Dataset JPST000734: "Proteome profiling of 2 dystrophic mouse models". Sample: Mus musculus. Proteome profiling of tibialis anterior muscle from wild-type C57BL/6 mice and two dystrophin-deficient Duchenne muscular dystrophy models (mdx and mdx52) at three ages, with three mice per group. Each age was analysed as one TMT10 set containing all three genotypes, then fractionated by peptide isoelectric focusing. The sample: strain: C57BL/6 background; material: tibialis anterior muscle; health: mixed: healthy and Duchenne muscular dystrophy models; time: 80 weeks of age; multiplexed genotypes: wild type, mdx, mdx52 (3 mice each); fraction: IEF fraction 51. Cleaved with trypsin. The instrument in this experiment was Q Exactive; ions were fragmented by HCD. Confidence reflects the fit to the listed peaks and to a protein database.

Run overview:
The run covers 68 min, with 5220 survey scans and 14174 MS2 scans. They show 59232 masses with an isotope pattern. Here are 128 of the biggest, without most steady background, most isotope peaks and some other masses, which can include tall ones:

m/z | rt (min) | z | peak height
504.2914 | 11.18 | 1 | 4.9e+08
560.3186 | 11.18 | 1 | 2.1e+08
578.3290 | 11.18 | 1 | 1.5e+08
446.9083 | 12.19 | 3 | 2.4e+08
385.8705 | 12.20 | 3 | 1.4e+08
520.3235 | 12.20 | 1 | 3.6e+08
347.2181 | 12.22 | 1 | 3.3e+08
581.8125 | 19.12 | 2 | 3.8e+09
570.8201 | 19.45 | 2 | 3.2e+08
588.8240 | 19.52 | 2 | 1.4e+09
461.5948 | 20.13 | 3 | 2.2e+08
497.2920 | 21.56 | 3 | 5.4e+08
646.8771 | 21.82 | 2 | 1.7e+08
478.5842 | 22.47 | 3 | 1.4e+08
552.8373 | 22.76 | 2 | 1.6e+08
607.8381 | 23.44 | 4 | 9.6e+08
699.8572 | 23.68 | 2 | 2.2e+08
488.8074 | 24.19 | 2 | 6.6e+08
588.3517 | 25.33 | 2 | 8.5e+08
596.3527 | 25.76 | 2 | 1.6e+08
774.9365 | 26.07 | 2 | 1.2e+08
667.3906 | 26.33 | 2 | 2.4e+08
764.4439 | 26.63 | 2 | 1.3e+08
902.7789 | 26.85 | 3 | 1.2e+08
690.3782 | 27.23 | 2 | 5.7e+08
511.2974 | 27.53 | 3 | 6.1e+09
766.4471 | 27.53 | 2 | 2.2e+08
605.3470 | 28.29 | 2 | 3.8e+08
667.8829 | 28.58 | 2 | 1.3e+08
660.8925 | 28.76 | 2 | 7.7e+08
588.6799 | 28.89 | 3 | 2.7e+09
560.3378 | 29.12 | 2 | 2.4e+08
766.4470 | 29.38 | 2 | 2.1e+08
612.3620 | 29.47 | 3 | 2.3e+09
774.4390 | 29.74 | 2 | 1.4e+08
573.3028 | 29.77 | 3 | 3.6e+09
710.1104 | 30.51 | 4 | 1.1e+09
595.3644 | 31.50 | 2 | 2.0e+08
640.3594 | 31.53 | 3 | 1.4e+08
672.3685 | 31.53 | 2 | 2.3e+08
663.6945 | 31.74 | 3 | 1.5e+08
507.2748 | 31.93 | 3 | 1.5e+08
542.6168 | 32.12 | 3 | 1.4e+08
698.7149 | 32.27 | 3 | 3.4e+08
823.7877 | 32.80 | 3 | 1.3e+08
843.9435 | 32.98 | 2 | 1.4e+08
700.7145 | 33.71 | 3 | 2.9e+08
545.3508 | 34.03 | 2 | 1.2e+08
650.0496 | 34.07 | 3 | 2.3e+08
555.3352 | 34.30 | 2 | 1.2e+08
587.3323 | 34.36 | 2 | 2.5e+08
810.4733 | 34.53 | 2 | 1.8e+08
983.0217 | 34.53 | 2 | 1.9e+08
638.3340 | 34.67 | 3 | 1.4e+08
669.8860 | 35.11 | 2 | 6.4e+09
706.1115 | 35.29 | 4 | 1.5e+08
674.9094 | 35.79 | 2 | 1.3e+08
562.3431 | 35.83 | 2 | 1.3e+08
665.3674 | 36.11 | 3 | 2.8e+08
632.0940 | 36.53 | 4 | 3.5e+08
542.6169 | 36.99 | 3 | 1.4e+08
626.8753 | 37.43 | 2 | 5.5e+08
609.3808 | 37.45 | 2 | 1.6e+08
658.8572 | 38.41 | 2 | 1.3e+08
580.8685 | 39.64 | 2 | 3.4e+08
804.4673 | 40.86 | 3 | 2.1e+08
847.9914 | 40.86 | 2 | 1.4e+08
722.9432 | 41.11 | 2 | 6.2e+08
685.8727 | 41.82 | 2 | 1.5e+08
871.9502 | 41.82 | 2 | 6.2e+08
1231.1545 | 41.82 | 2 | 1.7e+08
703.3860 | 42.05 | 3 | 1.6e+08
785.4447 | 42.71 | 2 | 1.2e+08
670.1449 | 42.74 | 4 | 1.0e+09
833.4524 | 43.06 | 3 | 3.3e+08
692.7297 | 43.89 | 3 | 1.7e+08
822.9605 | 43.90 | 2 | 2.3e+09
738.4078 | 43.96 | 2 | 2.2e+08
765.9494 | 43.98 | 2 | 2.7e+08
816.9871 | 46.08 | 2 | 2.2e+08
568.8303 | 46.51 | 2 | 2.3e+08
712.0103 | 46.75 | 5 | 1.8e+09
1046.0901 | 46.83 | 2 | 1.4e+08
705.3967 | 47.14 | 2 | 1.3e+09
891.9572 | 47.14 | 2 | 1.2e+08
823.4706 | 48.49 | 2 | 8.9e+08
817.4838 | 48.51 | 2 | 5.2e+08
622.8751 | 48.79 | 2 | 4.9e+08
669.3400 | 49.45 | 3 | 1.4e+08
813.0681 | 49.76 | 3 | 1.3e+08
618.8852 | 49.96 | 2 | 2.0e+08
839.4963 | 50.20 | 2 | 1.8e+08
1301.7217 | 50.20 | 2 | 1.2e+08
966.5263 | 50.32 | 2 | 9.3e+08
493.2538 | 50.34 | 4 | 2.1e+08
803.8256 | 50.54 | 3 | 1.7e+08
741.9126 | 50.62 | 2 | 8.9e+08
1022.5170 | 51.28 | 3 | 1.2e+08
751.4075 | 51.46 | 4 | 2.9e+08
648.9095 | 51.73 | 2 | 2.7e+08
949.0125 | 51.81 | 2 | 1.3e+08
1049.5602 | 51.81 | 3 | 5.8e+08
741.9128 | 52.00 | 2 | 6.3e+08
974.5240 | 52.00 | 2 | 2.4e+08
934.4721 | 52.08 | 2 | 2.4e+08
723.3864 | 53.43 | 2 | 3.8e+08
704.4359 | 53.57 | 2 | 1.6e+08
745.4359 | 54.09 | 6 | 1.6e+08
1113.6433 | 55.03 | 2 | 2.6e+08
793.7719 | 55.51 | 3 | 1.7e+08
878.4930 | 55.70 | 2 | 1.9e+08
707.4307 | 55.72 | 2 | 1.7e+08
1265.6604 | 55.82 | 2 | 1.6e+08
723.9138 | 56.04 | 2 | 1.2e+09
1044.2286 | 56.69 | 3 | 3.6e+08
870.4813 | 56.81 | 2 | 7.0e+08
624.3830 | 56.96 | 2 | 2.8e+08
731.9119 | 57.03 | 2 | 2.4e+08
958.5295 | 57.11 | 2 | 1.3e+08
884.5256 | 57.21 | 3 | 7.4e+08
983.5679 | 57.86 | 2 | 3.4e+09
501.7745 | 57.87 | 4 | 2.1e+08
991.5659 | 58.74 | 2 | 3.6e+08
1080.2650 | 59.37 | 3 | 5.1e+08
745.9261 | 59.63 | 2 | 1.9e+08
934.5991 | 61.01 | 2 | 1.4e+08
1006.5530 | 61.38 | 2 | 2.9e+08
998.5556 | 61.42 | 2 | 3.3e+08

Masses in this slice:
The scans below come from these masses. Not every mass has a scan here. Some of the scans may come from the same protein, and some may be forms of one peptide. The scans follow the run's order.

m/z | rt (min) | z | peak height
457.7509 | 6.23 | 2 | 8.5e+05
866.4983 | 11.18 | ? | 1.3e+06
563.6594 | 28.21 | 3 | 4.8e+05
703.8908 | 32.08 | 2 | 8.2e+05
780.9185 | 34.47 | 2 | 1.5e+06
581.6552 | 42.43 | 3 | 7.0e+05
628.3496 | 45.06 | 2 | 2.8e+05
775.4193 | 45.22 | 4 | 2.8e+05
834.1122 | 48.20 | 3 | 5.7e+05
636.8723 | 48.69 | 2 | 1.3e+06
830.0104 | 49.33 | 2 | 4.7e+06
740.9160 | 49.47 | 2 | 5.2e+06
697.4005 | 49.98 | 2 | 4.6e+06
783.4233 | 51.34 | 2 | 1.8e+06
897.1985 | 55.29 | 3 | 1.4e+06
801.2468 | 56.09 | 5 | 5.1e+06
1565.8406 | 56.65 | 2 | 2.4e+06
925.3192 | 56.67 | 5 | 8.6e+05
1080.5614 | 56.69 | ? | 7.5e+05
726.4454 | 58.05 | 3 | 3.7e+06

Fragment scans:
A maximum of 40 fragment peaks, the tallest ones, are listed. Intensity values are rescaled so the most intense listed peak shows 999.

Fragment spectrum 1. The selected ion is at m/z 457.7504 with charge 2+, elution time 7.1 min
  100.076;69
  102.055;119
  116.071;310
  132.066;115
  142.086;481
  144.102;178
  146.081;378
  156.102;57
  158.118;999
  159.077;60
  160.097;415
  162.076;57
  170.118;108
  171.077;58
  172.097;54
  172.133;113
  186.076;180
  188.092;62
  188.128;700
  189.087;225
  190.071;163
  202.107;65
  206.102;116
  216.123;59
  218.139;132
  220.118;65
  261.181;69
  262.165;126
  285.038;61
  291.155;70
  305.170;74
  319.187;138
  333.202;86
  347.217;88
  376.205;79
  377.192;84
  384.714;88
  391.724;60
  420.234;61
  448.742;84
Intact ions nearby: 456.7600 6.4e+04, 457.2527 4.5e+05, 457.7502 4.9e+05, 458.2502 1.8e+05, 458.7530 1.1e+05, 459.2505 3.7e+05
Possible peptides: unknown

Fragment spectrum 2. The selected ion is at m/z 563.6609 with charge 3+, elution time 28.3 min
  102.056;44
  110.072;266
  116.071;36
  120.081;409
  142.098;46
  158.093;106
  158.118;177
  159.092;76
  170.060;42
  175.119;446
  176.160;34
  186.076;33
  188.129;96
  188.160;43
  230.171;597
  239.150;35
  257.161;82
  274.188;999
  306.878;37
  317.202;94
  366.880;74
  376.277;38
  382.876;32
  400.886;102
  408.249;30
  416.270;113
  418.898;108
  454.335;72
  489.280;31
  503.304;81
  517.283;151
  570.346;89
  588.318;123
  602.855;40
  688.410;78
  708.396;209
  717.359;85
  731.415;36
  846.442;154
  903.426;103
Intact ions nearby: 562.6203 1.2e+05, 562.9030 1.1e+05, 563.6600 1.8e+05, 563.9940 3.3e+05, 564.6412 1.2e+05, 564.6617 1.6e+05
Possible peptides: {"(tmt)-SVSVEDK(tmt)PDVR": 0.99}
Protein: Stonin-2 (Ston2, Q8BZ60)
Peaks accounted for:
  102.056;44 "immonium E"
  110.072;266 "none"
  116.071;36 "none"
  120.081;409 "none"
  142.098;46 "none"
  158.093;106 "y1-NH3"
  158.118;177 "none"
  159.092;76 "none"
  170.060;42 "none"
  175.119;446 "y1"
  176.160;34 "none"
  186.076;33 "none"
  188.129;96 "none"
  188.160;43 "none"
  230.171;597 "tag ion"
  239.150;35 "none"
  257.161;82 "y2-NH3"
  274.188;999 "y2"
  306.878;37 "none"
  317.202;94 "b1"
  366.880;74 "none"
  376.277;38 "none"
  382.876;32 "none"
  400.886;102 "none"
  408.249;30 "none"
  416.270;113 "b2"
  418.898;108 "none"
  454.335;72 "none"
  489.280;31 "none"
  503.304;81 "b3"
  517.283;151 "none"
  570.346;89 "int. DK(tmt)P"
  588.318;123 "none"
  602.855;40 "none"
  688.410;78 "none"
  708.396;209 "b9^2"
  717.359;85 "none"
  731.415;36 "b5"
  846.442;154 "b6"
  903.426;103 "none"

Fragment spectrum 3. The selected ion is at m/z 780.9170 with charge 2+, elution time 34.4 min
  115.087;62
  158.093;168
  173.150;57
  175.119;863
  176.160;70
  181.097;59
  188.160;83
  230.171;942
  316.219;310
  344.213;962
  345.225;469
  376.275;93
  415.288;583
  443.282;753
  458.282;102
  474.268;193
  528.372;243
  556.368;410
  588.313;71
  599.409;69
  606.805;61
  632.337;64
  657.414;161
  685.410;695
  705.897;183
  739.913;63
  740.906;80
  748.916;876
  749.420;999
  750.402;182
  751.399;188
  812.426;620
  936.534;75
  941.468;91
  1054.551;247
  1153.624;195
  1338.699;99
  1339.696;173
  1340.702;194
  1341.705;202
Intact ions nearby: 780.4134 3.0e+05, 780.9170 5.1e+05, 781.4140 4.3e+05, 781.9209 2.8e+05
Possible peptides: {"(tmt)-NVIEPM(ox)ASEGLR": 0.99}
Protein: Plasma membrane calcium-transporting ATPase 4 (Atp2b4, Q6Q477)
Peaks accounted for:
  115.087;62 "none"
  158.093;168 "y1-NH3"
  173.150;57 "none"
  175.119;863 "y1"
  176.160;70 "none"
  181.097;59 "none"
  188.160;83 "none"
  230.171;942 "tag ion"
  316.219;310 "a1"
  344.213;962 "b1"
  345.225;469 "y3"
  376.275;93 "none"
  415.288;583 "a2"
  443.282;753 "b2"
  458.282;102 "none"
  474.268;193 "y4"
  528.372;243 "a3"
  556.368;410 "b3"
  588.313;71 "none"
  599.409;69 "none"
  606.805;61 "none"
  632.337;64 "y6"
  657.414;161 "a4"
  685.410;695 "b4"
  705.897;183 "none"
  739.913;63 "none"
  740.906;80 "none"
  748.916;876 "parent-CH4SO^2"
  749.420;999 "parent-CH4SO^2 iso1"
  750.402;182 "none"
  751.399;188 "none"
  812.426;620 "y8-CH4SO"
  936.534;75 "b7-CH4SO"
  941.468;91 "y9-CH4SO"
  1054.551;247 "y10-CH4SO"
  1153.624;195 "y11-CH4SO"
  1338.699;99 "none"
  1339.696;173 "none"
  1340.702;194 "none"
  1341.705;202 "none"

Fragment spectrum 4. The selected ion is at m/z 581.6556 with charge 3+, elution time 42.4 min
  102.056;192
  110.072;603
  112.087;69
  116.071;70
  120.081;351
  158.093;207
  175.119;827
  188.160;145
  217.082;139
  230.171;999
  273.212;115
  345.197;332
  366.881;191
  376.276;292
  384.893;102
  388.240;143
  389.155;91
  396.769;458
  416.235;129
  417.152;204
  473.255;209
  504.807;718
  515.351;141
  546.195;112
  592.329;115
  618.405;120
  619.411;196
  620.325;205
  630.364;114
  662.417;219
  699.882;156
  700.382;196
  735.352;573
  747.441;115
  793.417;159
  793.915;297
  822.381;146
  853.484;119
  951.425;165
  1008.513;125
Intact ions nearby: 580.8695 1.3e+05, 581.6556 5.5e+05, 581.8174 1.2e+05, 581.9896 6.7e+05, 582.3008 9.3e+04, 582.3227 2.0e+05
Possible peptides: {"(tmt)-DAGFDSEIFK(tmt)R": 0.99}
Protein: Myomesin-3 (Myom3, A2ABU4)
Peaks accounted for:
  102.056;192 "immonium E"
  110.072;603 "none"
  112.087;69 "immonium R-NH3"
  116.071;70 "none"
  120.081;351 "immonium F"
  158.093;207 "y1-NH3"
  175.119;827 "y1"
  188.160;145 "none"
  217.082;139 "int. SE"
  230.171;999 "tag ion"
  273.212;115 "none"
  345.197;332 "b1"
  366.881;191 "none"
  376.276;292 "none"
  384.893;102 "none"
  388.240;143 "a2"
  389.155;91 "none"
  396.769;458 "y4^2"
  416.235;129 "b2"
  417.152;204 "none"
  473.255;209 "b3"
  504.807;718 "y6^2"
  515.351;141 "y2-NH3"
  546.195;112 "none"
  592.329;115 "a4"
  618.405;120 "none"
  619.411;196 "none"
  620.325;205 "b4"
  630.364;114 "none"
  662.417;219 "y3-NH3"
  699.882;156 "y10^2"
  700.382;196 "y10^2 iso1"
  735.352;573 "b5"
  747.441;115 "none"
  793.417;159 "none"
  793.915;297 "none"
  822.381;146 "b6"
  853.484;119 "none"
  951.425;165 "b7"
  1008.513;125 "none"

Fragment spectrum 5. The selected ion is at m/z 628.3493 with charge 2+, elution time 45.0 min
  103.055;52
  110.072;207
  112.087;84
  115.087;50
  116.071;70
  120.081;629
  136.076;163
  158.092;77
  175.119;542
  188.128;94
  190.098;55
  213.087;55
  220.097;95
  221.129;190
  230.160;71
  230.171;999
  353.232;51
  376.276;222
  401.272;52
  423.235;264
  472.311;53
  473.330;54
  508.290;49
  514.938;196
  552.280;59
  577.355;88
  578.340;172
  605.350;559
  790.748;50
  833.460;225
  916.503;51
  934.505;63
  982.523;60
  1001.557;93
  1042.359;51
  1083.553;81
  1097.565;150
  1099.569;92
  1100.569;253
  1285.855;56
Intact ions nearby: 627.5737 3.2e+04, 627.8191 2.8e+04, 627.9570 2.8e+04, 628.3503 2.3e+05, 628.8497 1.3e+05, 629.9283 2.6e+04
Possible peptides: {"(tmt)-FK(succ)VETFR": 0.90}
Protein: Phosphatidylethanolamine-binding protein 1 (Pebp1, P70296)
Peaks accounted for:
  103.055;52 "none"
  110.072;207 "none"
  112.087;84 "immonium R-NH3"
  115.087;50 "none"
  116.071;70 "none"
  120.081;629 "immonium F"
  136.076;163 "none"
  158.092;77 "y1-NH3"
  175.119;542 "y1"
  188.128;94 "none"
  190.098;55 "none"
  213.087;55 "none"
  220.097;95 "none"
  221.129;190 "none"
  230.160;71 "none"
  230.171;999 "tag ion"
  353.232;51 "none"
  376.276;222 "none"
  401.272;52 "none"
  423.235;264 "y3"
  472.311;53 "none"
  473.330;54 "none"
  508.290;49 "none"
  514.938;196 "none"
  552.280;59 "y4"
  577.355;88 "a2"
  578.340;172 "none"
  605.350;559 "b2"
  790.748;50 "none"
  833.460;225 "b4"
  916.503;51 "b5-H2O"
  934.505;63 "b5"
  982.523;60 "none"
  1001.557;93 "none"
  1042.359;51 "none"
  1083.553;81 "none"
  1097.565;150 "none"
  1099.569;92 "none"
  1100.569;253 "none"
  1285.855;56 "none"

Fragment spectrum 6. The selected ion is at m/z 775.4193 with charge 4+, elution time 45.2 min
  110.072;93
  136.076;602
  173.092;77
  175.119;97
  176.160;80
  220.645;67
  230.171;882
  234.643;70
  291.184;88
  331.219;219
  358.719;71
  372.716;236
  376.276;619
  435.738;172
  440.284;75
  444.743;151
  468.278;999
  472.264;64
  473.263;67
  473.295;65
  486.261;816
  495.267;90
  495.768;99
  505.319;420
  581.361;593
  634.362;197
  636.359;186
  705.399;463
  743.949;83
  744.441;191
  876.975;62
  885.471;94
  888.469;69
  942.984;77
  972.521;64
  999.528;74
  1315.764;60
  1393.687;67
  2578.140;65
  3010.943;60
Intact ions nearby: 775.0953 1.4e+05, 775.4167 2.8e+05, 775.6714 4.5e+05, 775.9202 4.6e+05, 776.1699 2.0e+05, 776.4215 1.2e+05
Possible peptides: {"(tmt)-THIYSGTLLDYK(tmt)DEEGIAEEK(tmt)": 0.99}
Protein: Tyrosine-protein kinase JAK1 (Jak1, P52332)
Peaks accounted for:
  110.072;93 "immonium H"
  136.076;602 "immonium Y"
  173.092;77 "none"
  175.119;97 "none"
  176.160;80 "none"
  220.645;67 "none"
  230.171;882 "tag ion"
  234.643;70 "b2^2"
  291.184;88 "b3^2"
  331.219;219 "b1"
  358.719;71 "none"
  372.716;236 "b4^2"
  376.276;619 "y1"
  435.738;172 "b6-H2O^2"
  440.284;75 "a2"
  444.743;151 "b6^2"
  468.278;999 "b2"
  472.264;64 "none"
  473.263;67 "none"
  473.295;65 "int. K(tmt)D"
  486.261;816 "b7-H2O^2"
  495.267;90 "b7^2"
  495.768;99 "b7^2 iso1"
  505.319;420 "y2"
  581.361;593 "b3"
  634.362;197 "y3"
  636.359;186 "int. DYK(tmt)"
  705.399;463 "y4"
  743.949;83 "none"
  744.441;191 "none"
  876.975;62 "none"
  885.471;94 "none"
  888.469;69 "none"
  942.984;77 "none"
  972.521;64 "none"
  999.528;74 "none"
  1315.764;60 "none"
  1393.687;67 "none"
  2578.140;65 "none"
  3010.943;60 "none"

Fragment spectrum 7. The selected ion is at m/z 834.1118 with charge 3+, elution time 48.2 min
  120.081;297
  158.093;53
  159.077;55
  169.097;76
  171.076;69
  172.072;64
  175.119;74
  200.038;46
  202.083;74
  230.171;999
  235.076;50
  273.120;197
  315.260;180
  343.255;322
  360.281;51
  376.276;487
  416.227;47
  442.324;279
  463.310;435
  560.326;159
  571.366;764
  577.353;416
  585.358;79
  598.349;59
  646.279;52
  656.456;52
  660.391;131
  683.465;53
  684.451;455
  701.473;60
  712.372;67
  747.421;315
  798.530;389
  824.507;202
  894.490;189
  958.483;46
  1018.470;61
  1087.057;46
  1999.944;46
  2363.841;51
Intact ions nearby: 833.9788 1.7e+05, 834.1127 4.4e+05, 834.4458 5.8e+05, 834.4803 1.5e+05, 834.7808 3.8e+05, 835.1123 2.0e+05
Possible peptides: {"(tmt)-IVELRTGNVN(deam)SEFSM(ox)NSK(tmt)": 0.45, "(tmt)-IVELRTGN(deam)VNSEFSM(ox)NSK(tmt)": 0.40}
Protein: Myosin light chain kinase 2, skeletal/cardiac muscle (Mylk2, Q8VCR8), if the peptide is right
Peaks accounted for, taking the likeliest candidate:
  120.081;297 "immonium F"
  158.093;53 "none"
  159.077;55 "int. TG"
  169.097;76 "none"
  171.076;69 "none"
  172.072;64 "int. GN"
  175.119;74 "none"
  200.038;46 "none"
  202.083;74 "int. NS"
  230.171;999 "tag ion"
  235.076;50 "int. SM(ox)"
  273.120;197 "int. TGN"
  315.260;180 "a1"
  343.255;322 "b1"
  360.281;51 "none"
  376.276;487 "y1"
  416.227;47 "none"
  442.324;279 "b2"
  463.310;435 "y2"
  560.326;159 "y3-NH3"
  571.366;764 "b3"
  577.353;416 "y3"
  585.358;79 "none"
  598.349;59 "none"
  646.279;52 "none"
  656.456;52 "a4"
  660.391;131 "y4-CH4SO"
  683.465;53 "none"
  684.451;455 "b4"
  701.473;60 "none"
  712.372;67 "none"
  747.421;315 "y5-CH4SO"
  798.530;389 "none"
  824.507;202 "none"
  894.490;189 "y6-CH4SO"
  958.483;46 "y6"
  1018.470;61 "none"
  1087.057;46 "none"
  1999.944;46 "none"
  2363.841;51 "none"

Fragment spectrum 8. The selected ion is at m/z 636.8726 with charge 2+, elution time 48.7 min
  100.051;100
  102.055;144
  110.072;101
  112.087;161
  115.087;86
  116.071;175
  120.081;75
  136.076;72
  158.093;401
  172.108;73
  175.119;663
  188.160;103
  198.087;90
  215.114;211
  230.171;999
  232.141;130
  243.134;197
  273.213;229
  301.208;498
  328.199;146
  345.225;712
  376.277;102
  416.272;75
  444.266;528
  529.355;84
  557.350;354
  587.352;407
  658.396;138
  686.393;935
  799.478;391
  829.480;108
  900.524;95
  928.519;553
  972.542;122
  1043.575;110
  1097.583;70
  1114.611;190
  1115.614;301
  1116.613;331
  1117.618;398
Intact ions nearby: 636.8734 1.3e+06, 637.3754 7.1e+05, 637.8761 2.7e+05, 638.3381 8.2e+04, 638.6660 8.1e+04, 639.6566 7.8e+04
Possible peptides: {"(tmt)-AE(me)LELELGR": 0.90}
Protein: Plectin (Plec, Q9QXS1)
Peaks accounted for:
  100.051;100 "none"
  102.055;144 "immonium E"
  110.072;101 "none"
  112.087;161 "immonium R-NH3"
  115.087;86 "none"
  116.071;175 "none"
  120.081;75 "none"
  136.076;72 "none"
  158.093;401 "y1-NH3"
  172.108;73 "none"
  175.119;663 "y1"
  188.160;103 "none"
  198.087;90 "none"
  215.114;211 "y2-NH3"
  230.171;999 "tag ion"
  232.141;130 "y2"
  243.134;197 "int. LE"
  273.213;229 "a1"
  301.208;498 "b1"
  328.199;146 "y3-NH3"
  345.225;712 "y3"
  376.277;102 "none"
  416.272;75 "a2"
  444.266;528 "b2"
  529.355;84 "a3"
  557.350;354 "b3"
  587.352;407 "y5"
  658.396;138 "a4"
  686.393;935 "b4"
  799.478;391 "b5"
  829.480;108 "y7"
  900.524;95 "a6"
  928.519;553 "b6"
  972.542;122 "y8"
  1043.575;110 "none"
  1097.583;70 "none"
  1114.611;190 "none"
  1115.614;301 "none"
  1116.613;331 "none"
  1117.618;398 "none"

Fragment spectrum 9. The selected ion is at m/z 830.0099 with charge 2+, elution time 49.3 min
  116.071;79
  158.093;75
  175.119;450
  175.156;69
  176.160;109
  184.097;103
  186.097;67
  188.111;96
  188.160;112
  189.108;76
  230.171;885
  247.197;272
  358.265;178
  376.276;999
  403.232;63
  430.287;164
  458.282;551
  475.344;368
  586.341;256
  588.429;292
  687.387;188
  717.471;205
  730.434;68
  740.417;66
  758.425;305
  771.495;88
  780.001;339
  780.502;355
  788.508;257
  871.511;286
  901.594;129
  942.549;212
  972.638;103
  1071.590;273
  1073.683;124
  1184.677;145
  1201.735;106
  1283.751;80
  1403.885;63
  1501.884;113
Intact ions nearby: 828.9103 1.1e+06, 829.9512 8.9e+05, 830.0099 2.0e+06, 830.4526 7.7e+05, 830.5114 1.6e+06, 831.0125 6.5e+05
Possible peptides: {"(tmt)-K(succ)QTALAELVK(tmt)": 0.90}
Protein: Albumin (Alb, P07724)
Peaks accounted for:
  116.071;79 "none"
  158.093;75 "none"
  175.119;450 "none"
  175.156;69 "none"
  176.160;109 "none"
  184.097;103 "none"
  186.097;67 "none"
  188.111;96 "none"
  188.160;112 "none"
  189.108;76 "none"
  230.171;885 "tag ion"
  247.197;272 "none"
  358.265;178 "y1-H2O"
  376.276;999 "y1"
  403.232;63 "none"
  430.287;164 "a1"
  458.282;551 "b1"
  475.344;368 "y2"
  586.341;256 "b2"
  588.429;292 "y3"
  687.387;188 "b3"
  717.471;205 "y4"
  730.434;68 "a4"
  740.417;66 "b4-H2O"
  758.425;305 "b4"
  771.495;88 "none"
  780.001;339 "none"
  780.502;355 "none"
  788.508;257 "y5"
  871.511;286 "b5"
  901.594;129 "y6"
  942.549;212 "b6"
  972.638;103 "y7"
  1071.590;273 "b7"
  1073.683;124 "y8"
  1184.677;145 "b8"
  1201.735;106 "y9"
  1283.751;80 "b9"
  1403.885;63 "none"
  1501.884;113 "none"

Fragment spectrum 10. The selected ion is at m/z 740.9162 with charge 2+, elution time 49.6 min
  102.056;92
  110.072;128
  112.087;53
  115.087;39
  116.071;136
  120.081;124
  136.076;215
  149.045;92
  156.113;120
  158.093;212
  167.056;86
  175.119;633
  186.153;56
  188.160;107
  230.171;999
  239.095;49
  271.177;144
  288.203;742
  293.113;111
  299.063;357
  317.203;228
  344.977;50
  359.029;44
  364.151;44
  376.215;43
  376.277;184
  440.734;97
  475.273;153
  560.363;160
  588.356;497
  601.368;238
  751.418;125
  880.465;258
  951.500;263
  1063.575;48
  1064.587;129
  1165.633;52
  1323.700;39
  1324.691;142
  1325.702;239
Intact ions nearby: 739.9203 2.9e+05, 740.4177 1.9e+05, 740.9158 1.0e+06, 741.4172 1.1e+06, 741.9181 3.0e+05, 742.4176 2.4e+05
Possible peptides: {"(tmt)-STGIYEALELR": 0.99}
Protein: Beta-enolase (Eno3, P21550) (or a close relative)
Peaks accounted for:
  102.056;92 "immonium E"
  110.072;128 "none"
  112.087;53 "immonium R-NH3"
  115.087;39 "none"
  116.071;136 "none"
  120.081;124 "none"
  136.076;215 "immonium Y"
  149.045;92 "none"
  156.113;120 "none"
  158.093;212 "y1-NH3"
  167.056;86 "none"
  175.119;633 "y1"
  186.153;56 "none"
  188.160;107 "none"
  230.171;999 "tag ion"
  239.095;49 "none"
  271.177;144 "y2-NH3"
  288.203;742 "y2"
  293.113;111 "int. YE"
  299.063;357 "none"
  317.203;228 "b1"
  344.977;50 "none"
  359.029;44 "none"
  364.151;44 "int. YEA"
  376.215;43 "none"
  376.277;184 "none"
  440.734;97 "none"
  475.273;153 "b3"
  560.363;160 "a4"
  588.356;497 "b4"
  601.368;238 "y5"
  751.418;125 "b5"
  880.465;258 "b6"
  951.500;263 "b7"
  1063.575;48 "y9"
  1064.587;129 "b8"
  1165.633;52 "none"
  1323.700;39 "none"
  1324.691;142 "none"
  1325.702;239 "none"

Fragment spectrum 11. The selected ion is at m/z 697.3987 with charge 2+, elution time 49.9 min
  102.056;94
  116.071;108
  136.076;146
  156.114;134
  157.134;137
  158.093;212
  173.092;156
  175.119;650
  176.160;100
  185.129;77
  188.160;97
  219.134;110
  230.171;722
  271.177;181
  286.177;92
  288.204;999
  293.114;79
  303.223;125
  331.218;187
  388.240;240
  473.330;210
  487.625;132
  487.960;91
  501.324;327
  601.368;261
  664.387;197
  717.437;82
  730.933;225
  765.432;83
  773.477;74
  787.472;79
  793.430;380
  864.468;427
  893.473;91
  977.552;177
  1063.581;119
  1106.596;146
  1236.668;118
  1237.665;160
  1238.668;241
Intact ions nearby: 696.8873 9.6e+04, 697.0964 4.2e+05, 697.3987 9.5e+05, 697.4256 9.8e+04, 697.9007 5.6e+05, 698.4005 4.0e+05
Against scan 10, the neutral mass is about 87.04 Da lighter. Shared peaks include that scan's y1, y2, y5 and y9. Shifted by that mass: scan 10's b3 to 388.240 (b2 here), b4 to 501.324 (b3 here), b5 to 664.387 (b4 here), b6 to 793.430 (b5 here), b7 to 864.468 (b6 here).
Possible peptides: {"(tmt)-TGIYEALELR": 0.99}
Protein: Beta-enolase (Eno3, P21550) (or a close relative)
Peaks accounted for:
  102.056;94 "immonium E"
  116.071;108 "none"
  136.076;146 "immonium Y"
  156.114;134 "none"
  157.134;137 "int. AL-CO"
  158.093;212 "y1-NH3"
  173.092;156 "none"
  175.119;650 "y1"
  176.160;100 "none"
  185.129;77 "int. AL"
  188.160;97 "none"
  219.134;110 "none"
  230.171;722 "tag ion"
  271.177;181 "y2-NH3"
  286.177;92 "none"
  288.204;999 "y2"
  293.114;79 "int. YE"
  303.223;125 "a1"
  331.218;187 "b1"
  388.240;240 "b2"
  473.330;210 "a3"
  487.625;132 "none"
  487.960;91 "none"
  501.324;327 "b3"
  601.368;261 "y5"
  664.387;197 "b4"
  717.437;82 "none"
  730.933;225 "none"
  765.432;83 "a5"
  773.477;74 "none"
  787.472;79 "none"
  793.430;380 "b5"
  864.468;427 "b6"
  893.473;91 "y7"
  977.552;177 "b7"
  1063.581;119 "y9"
  1106.596;146 "b8"
  1236.668;118 "none"
  1237.665;160 "none"
  1238.668;241 "none"

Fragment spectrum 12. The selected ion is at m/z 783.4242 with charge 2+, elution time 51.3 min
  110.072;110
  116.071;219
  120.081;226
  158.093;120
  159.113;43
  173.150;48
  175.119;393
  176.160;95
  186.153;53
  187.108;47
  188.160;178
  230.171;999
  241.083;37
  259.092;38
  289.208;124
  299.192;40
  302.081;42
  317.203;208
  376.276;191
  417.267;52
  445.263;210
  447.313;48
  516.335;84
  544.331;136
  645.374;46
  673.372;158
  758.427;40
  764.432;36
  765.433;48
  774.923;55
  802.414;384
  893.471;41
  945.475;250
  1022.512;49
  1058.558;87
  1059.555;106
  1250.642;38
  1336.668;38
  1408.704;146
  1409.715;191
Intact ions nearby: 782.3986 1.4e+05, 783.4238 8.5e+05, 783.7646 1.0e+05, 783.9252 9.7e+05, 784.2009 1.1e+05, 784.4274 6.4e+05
Possible peptides: {"(tmt)-SQVEEE(me)LFSVR": 0.90}
Protein: Plectin (Plec, Q9QXS1)
Peaks accounted for:
  110.072;110 "none"
  116.071;219 "none"
  120.081;226 "immonium F"
  158.093;120 "y1-NH3"
  159.113;43 "int. SV-CO"
  173.150;48 "none"
  175.119;393 "y1"
  176.160;95 "none"
  186.153;53 "none"
  187.108;47 "int. SV"
  188.160;178 "none"
  230.171;999 "tag ion"
  241.083;37 "int. EE-H2O"
  259.092;38 "int. EE"
  289.208;124 "a1"
  299.192;40 "none"
  302.081;42 "none"
  317.203;208 "b1"
  376.276;191 "none"
  417.267;52 "a2"
  445.263;210 "b2"
  447.313;48 "none"
  516.335;84 "a3"
  544.331;136 "b3"
  645.374;46 "a4"
  673.372;158 "b4"
  758.427;40 "none"
  764.432;36 "y6"
  765.433;48 "none"
  774.923;55 "none"
  802.414;384 "b5"
  893.471;41 "y7"
  945.475;250 "b6"
  1022.512;49 "y8"
  1058.558;87 "b7"
  1059.555;106 "b7 iso1"
  1250.642;38 "none"
  1336.668;38 "none"
  1408.704;146 "none"
  1409.715;191 "none"

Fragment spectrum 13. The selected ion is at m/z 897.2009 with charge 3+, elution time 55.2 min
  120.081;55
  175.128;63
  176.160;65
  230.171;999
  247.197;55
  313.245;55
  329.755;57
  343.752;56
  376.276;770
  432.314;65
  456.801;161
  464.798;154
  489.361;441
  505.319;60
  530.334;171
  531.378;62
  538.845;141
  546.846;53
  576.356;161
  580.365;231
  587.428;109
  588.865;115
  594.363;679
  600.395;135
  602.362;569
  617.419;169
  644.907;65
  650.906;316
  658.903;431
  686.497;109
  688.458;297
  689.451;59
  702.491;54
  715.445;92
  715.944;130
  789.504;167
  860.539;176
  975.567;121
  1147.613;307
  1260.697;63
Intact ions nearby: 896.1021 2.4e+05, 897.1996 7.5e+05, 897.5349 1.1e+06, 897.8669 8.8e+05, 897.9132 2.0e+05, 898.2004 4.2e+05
Possible peptides: {"(tmt)-K(tmt)VP(ox)EFQLLIGDDATAQLK(tmt)": 0.35}
Protein: Mannose-6-phosphate isomerase (Mpi, Q924M7), if the peptide is right
Peaks accounted for:
  120.081;55 "immonium F"
  175.128;63 "none"
  176.160;65 "none"
  230.171;999 "tag ion"
  247.197;55 "none"
  313.245;55 "none"
  329.755;57 "none"
  343.752;56 "b2^2"
  376.276;770 "y1"
  432.314;65 "none"
  456.801;161 "none"
  464.798;154 "b4^2"
  489.361;441 "y2"
  505.319;60 "none"
  530.334;171 "none"
  531.378;62 "none"
  538.845;141 "none"
  546.846;53 "none"
  576.356;161 "none"
  580.365;231 "none"
  587.428;109 "b1"
  588.865;115 "none"
  594.363;679 "none"
  600.395;135 "y3-NH3"
  602.362;569 "b6^2"
  617.419;169 "y3"
  644.907;65 "none"
  650.906;316 "none"
  658.903;431 "b7^2"
  686.497;109 "b2"
  688.458;297 "y4"
  689.451;59 "none"
  702.491;54 "none"
  715.445;92 "b8^2"
  715.944;130 "b8^2 iso1"
  789.504;167 "y5"
  860.539;176 "y6"
  975.567;121 "y7"
  1147.613;307 "y9"
  1260.697;63 "y10"

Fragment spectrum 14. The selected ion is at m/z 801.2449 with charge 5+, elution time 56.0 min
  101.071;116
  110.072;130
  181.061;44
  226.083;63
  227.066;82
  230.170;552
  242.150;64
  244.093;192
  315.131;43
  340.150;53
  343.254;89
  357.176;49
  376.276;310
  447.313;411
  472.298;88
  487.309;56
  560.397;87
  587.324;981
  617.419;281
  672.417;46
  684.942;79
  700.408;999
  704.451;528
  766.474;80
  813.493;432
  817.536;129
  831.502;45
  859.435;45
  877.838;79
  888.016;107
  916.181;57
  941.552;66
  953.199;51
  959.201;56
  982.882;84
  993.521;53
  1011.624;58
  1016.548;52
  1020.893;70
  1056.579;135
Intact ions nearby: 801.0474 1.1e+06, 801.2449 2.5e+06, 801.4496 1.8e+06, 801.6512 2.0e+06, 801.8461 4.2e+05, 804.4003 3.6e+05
Possible peptides: {"(tmt)-LEDLLQDAQDEK(tmt)EQ(deam)LNEYK(tmt)GHLSGLAK(tmt)": 0.35, "(tmt)-LEDLLQDAQDEK(tmt)EQLN(deam)EYK(tmt)GHLSGLAK(tmt)": 0.25, "(tmt)-LEDLLQDAQDEK(tmt)EQLNEYK(tmt)GHLSGLAK(tmt) isolated at M+1": 0.25, "(tmt)-LEDLLQDAQ(deam)DEK(tmt)EQLNEYK(tmt)GHLSGLAK(tmt)": 0.10}
Protein: Plectin (Plec, Q9QXS1)
Peaks accounted for, taking the likeliest candidate:
  101.071;116 "immonium Q"
  110.072;130 "immonium H"
  181.061;44 "none"
  226.083;63 "none"
  227.066;82 "none"
  230.170;552 "tag ion"
  242.150;64 "int. LQ"
  244.093;192 "int. QD"
  315.131;43 "int. QDA"
  340.150;53 "none"
  343.254;89 "b1"
  357.176;49 "int. LQD"
  376.276;310 "y1"
  447.313;411 "y2"
  472.298;88 "b2"
  487.309;56 "int. EK(tmt)"
  560.397;87 "y3"
  587.324;981 "b3"
  617.419;281 "y4"
  672.417;46 "a4"
  684.942;79 "y9^2"
  700.408;999 "b4"
  704.451;528 "y5"
  766.474;80 "y10^2"
  813.493;432 "b5"
  817.536;129 "y6"
  831.502;45 "none"
  859.435;45 "none"
  877.838;79 "none"
  888.016;107 "y12^2"
  916.181;57 "none"
  941.552;66 "b6"
  953.199;51 "none"
  959.201;56 "y19^3"
  982.882;84 "y20^3"
  993.521;53 "b13^2"
  1011.624;58 "y8"
  1016.548;52 "none"
  1020.893;70 "none"
  1056.579;135 "b7"

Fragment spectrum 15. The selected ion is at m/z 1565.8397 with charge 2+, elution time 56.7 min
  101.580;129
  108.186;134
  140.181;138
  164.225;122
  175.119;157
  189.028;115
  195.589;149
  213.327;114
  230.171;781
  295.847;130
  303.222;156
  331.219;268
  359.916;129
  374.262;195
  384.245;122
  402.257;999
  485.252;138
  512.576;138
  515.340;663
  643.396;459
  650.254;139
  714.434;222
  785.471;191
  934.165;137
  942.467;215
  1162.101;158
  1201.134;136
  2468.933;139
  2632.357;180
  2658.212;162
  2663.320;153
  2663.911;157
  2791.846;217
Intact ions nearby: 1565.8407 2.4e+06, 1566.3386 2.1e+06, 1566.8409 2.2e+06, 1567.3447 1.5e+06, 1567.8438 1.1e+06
Possible peptides: {"(tmt)-TAIQAAGYPDK(tmt)VVIGMDVAASEFYR": 0.90}
Protein: Beta-enolase (Eno3, P21550)
Peaks accounted for:
  101.580;129 "none"
  108.186;134 "none"
  140.181;138 "none"
  164.225;122 "none"
  175.119;157 "y1"
  189.028;115 "none"
  195.589;149 "none"
  213.327;114 "none"
  230.171;781 "tag ion"
  295.847;130 "none"
  303.222;156 "a1"
  331.219;268 "b1"
  359.916;129 "none"
  374.262;195 "a2"
  384.245;122 "b2-H2O"
  402.257;999 "b2"
  485.252;138 "y3"
  512.576;138 "none"
  515.340;663 "b3"
  643.396;459 "b4"
  650.254;139 "none"
  714.434;222 "b5"
  785.471;191 "b6"
  934.165;137 "none"
  942.467;215 "y8"
  1162.101;158 "none"
  1201.134;136 "none"
  2468.933;139 "none"
  2632.357;180 "none"
  2658.212;162 "none"
  2663.320;153 "none"
  2663.911;157 "none"
  2791.846;217 "none"

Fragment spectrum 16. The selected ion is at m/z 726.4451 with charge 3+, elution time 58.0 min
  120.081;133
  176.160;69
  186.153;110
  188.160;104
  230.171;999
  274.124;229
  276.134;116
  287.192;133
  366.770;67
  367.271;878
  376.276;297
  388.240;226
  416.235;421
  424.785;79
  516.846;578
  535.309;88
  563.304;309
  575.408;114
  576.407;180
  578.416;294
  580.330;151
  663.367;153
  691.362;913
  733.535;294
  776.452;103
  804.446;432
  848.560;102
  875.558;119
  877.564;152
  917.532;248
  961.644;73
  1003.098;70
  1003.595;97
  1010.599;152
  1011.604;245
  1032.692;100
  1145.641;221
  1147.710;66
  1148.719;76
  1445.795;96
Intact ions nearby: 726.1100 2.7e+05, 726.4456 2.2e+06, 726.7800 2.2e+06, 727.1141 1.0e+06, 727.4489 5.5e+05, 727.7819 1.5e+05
Possible peptides: {"(tmt)-SP(ox)RFALLDLEK(tmt)GK(tmt)": 0.35}
Protein: Myomesin-3 (Myom3, A2ABU4), if the peptide is right
Peaks accounted for:
  120.081;133 "immonium F"
  176.160;69 "none"
  186.153;110 "none"
  188.160;104 "none"
  230.171;999 "tag ion"
  274.124;229 "none"
  276.134;116 "none"
  287.192;133 "none"
  366.770;67 "none"
  367.271;878 "none"
  376.276;297 "y1"
  388.240;226 "none"
  416.235;421 "none"
  424.785;79 "none"
  516.846;578 "y5^2"
  535.309;88 "none"
  563.304;309 "none"
  575.408;114 "none"
  576.407;180 "none"
  578.416;294 "none"
  580.330;151 "none"
  663.367;153 "none"
  691.362;913 "none"
  733.535;294 "none"
  776.452;103 "none"
  804.446;432 "b5"
  848.560;102 "none"
  875.558;119 "none"
  877.564;152 "none"
  917.532;248 "b6"
  961.644;73 "none"
  1003.098;70 "none"
  1003.595;97 "none"
  1010.599;152 "none"
  1011.604;245 "none"
  1032.692;100 "y5"
  1145.641;221 "b8"
  1147.710;66 "y6"
  1148.719;76 "y6 iso1"
  1445.795;96 "none"

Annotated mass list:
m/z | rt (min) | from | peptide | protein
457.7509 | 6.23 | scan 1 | unknown | -
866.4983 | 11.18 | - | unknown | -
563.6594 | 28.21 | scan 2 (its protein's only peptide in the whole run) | (tmt)-SVSVEDK(tmt)PDVR | Ston2 (rests on one peptide)
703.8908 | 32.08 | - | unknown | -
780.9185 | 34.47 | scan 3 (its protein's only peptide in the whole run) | (tmt)-NVIEPM(ox)ASEGLR | Atp2b4 (rests on one peptide)
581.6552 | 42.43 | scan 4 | (tmt)-DAGFDSEIFK(tmt)R | Myom3
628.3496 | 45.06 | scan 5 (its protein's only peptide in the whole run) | (tmt)-FK(succ)VETFR | Pebp1 (rests on one peptide)
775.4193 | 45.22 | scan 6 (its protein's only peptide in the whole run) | (tmt)-THIYSGTLLDYK(tmt)DEEGIAEEK(tmt) | Jak1 (rests on one peptide)
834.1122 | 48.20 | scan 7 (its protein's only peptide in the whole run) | (tmt)-IVELRTGNVN(deam)SEFSM(ox)NSK(tmt) (only a guess) | Mylk2, if the peptide is right (rests on one peptide)
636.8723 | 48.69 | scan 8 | (tmt)-AE(me)LELELGR | Plec
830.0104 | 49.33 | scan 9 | (tmt)-K(succ)QTALAELVK(tmt) | Alb
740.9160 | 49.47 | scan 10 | (tmt)-STGIYEALELR | Eno3 (or a close relative)
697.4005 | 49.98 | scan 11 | (tmt)-TGIYEALELR | Eno3 (or a close relative)
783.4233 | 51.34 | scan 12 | (tmt)-SQVEEE(me)LFSVR | Plec
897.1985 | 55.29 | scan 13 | (tmt)-K(tmt)VP(ox)EFQLLIGDDATAQLK(tmt) (only a guess) | Mpi, if the peptide is right
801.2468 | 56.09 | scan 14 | (tmt)-LEDLLQDAQDEK(tmt)EQ(deam)LNEYK(tmt)GHLSGLAK(tmt) (modification uncertain) | Plec
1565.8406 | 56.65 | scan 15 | (tmt)-TAIQAAGYPDK(tmt)VVIGMDVAASEFYR | Eno3
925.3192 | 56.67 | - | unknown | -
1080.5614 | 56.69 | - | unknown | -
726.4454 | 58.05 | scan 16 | (tmt)-SP(ox)RFALLDLEK(tmt)GK(tmt) (only a guess) | Myom3, if the peptide is right

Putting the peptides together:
- Scans 8, 12 and 14: 3 peptides of Plectin (Plec, Q9QXS1). These scans cover residues 905-931, 2087-2095 and 2369-2379 of its 4691 residues.
- Scans 10, 11 and 15: 3 peptides of Beta-enolase (Eno3, P21550). These scans cover residues 40-50 and 229-253 of its 434 residues. 2 of the peptides could also come from a close relative.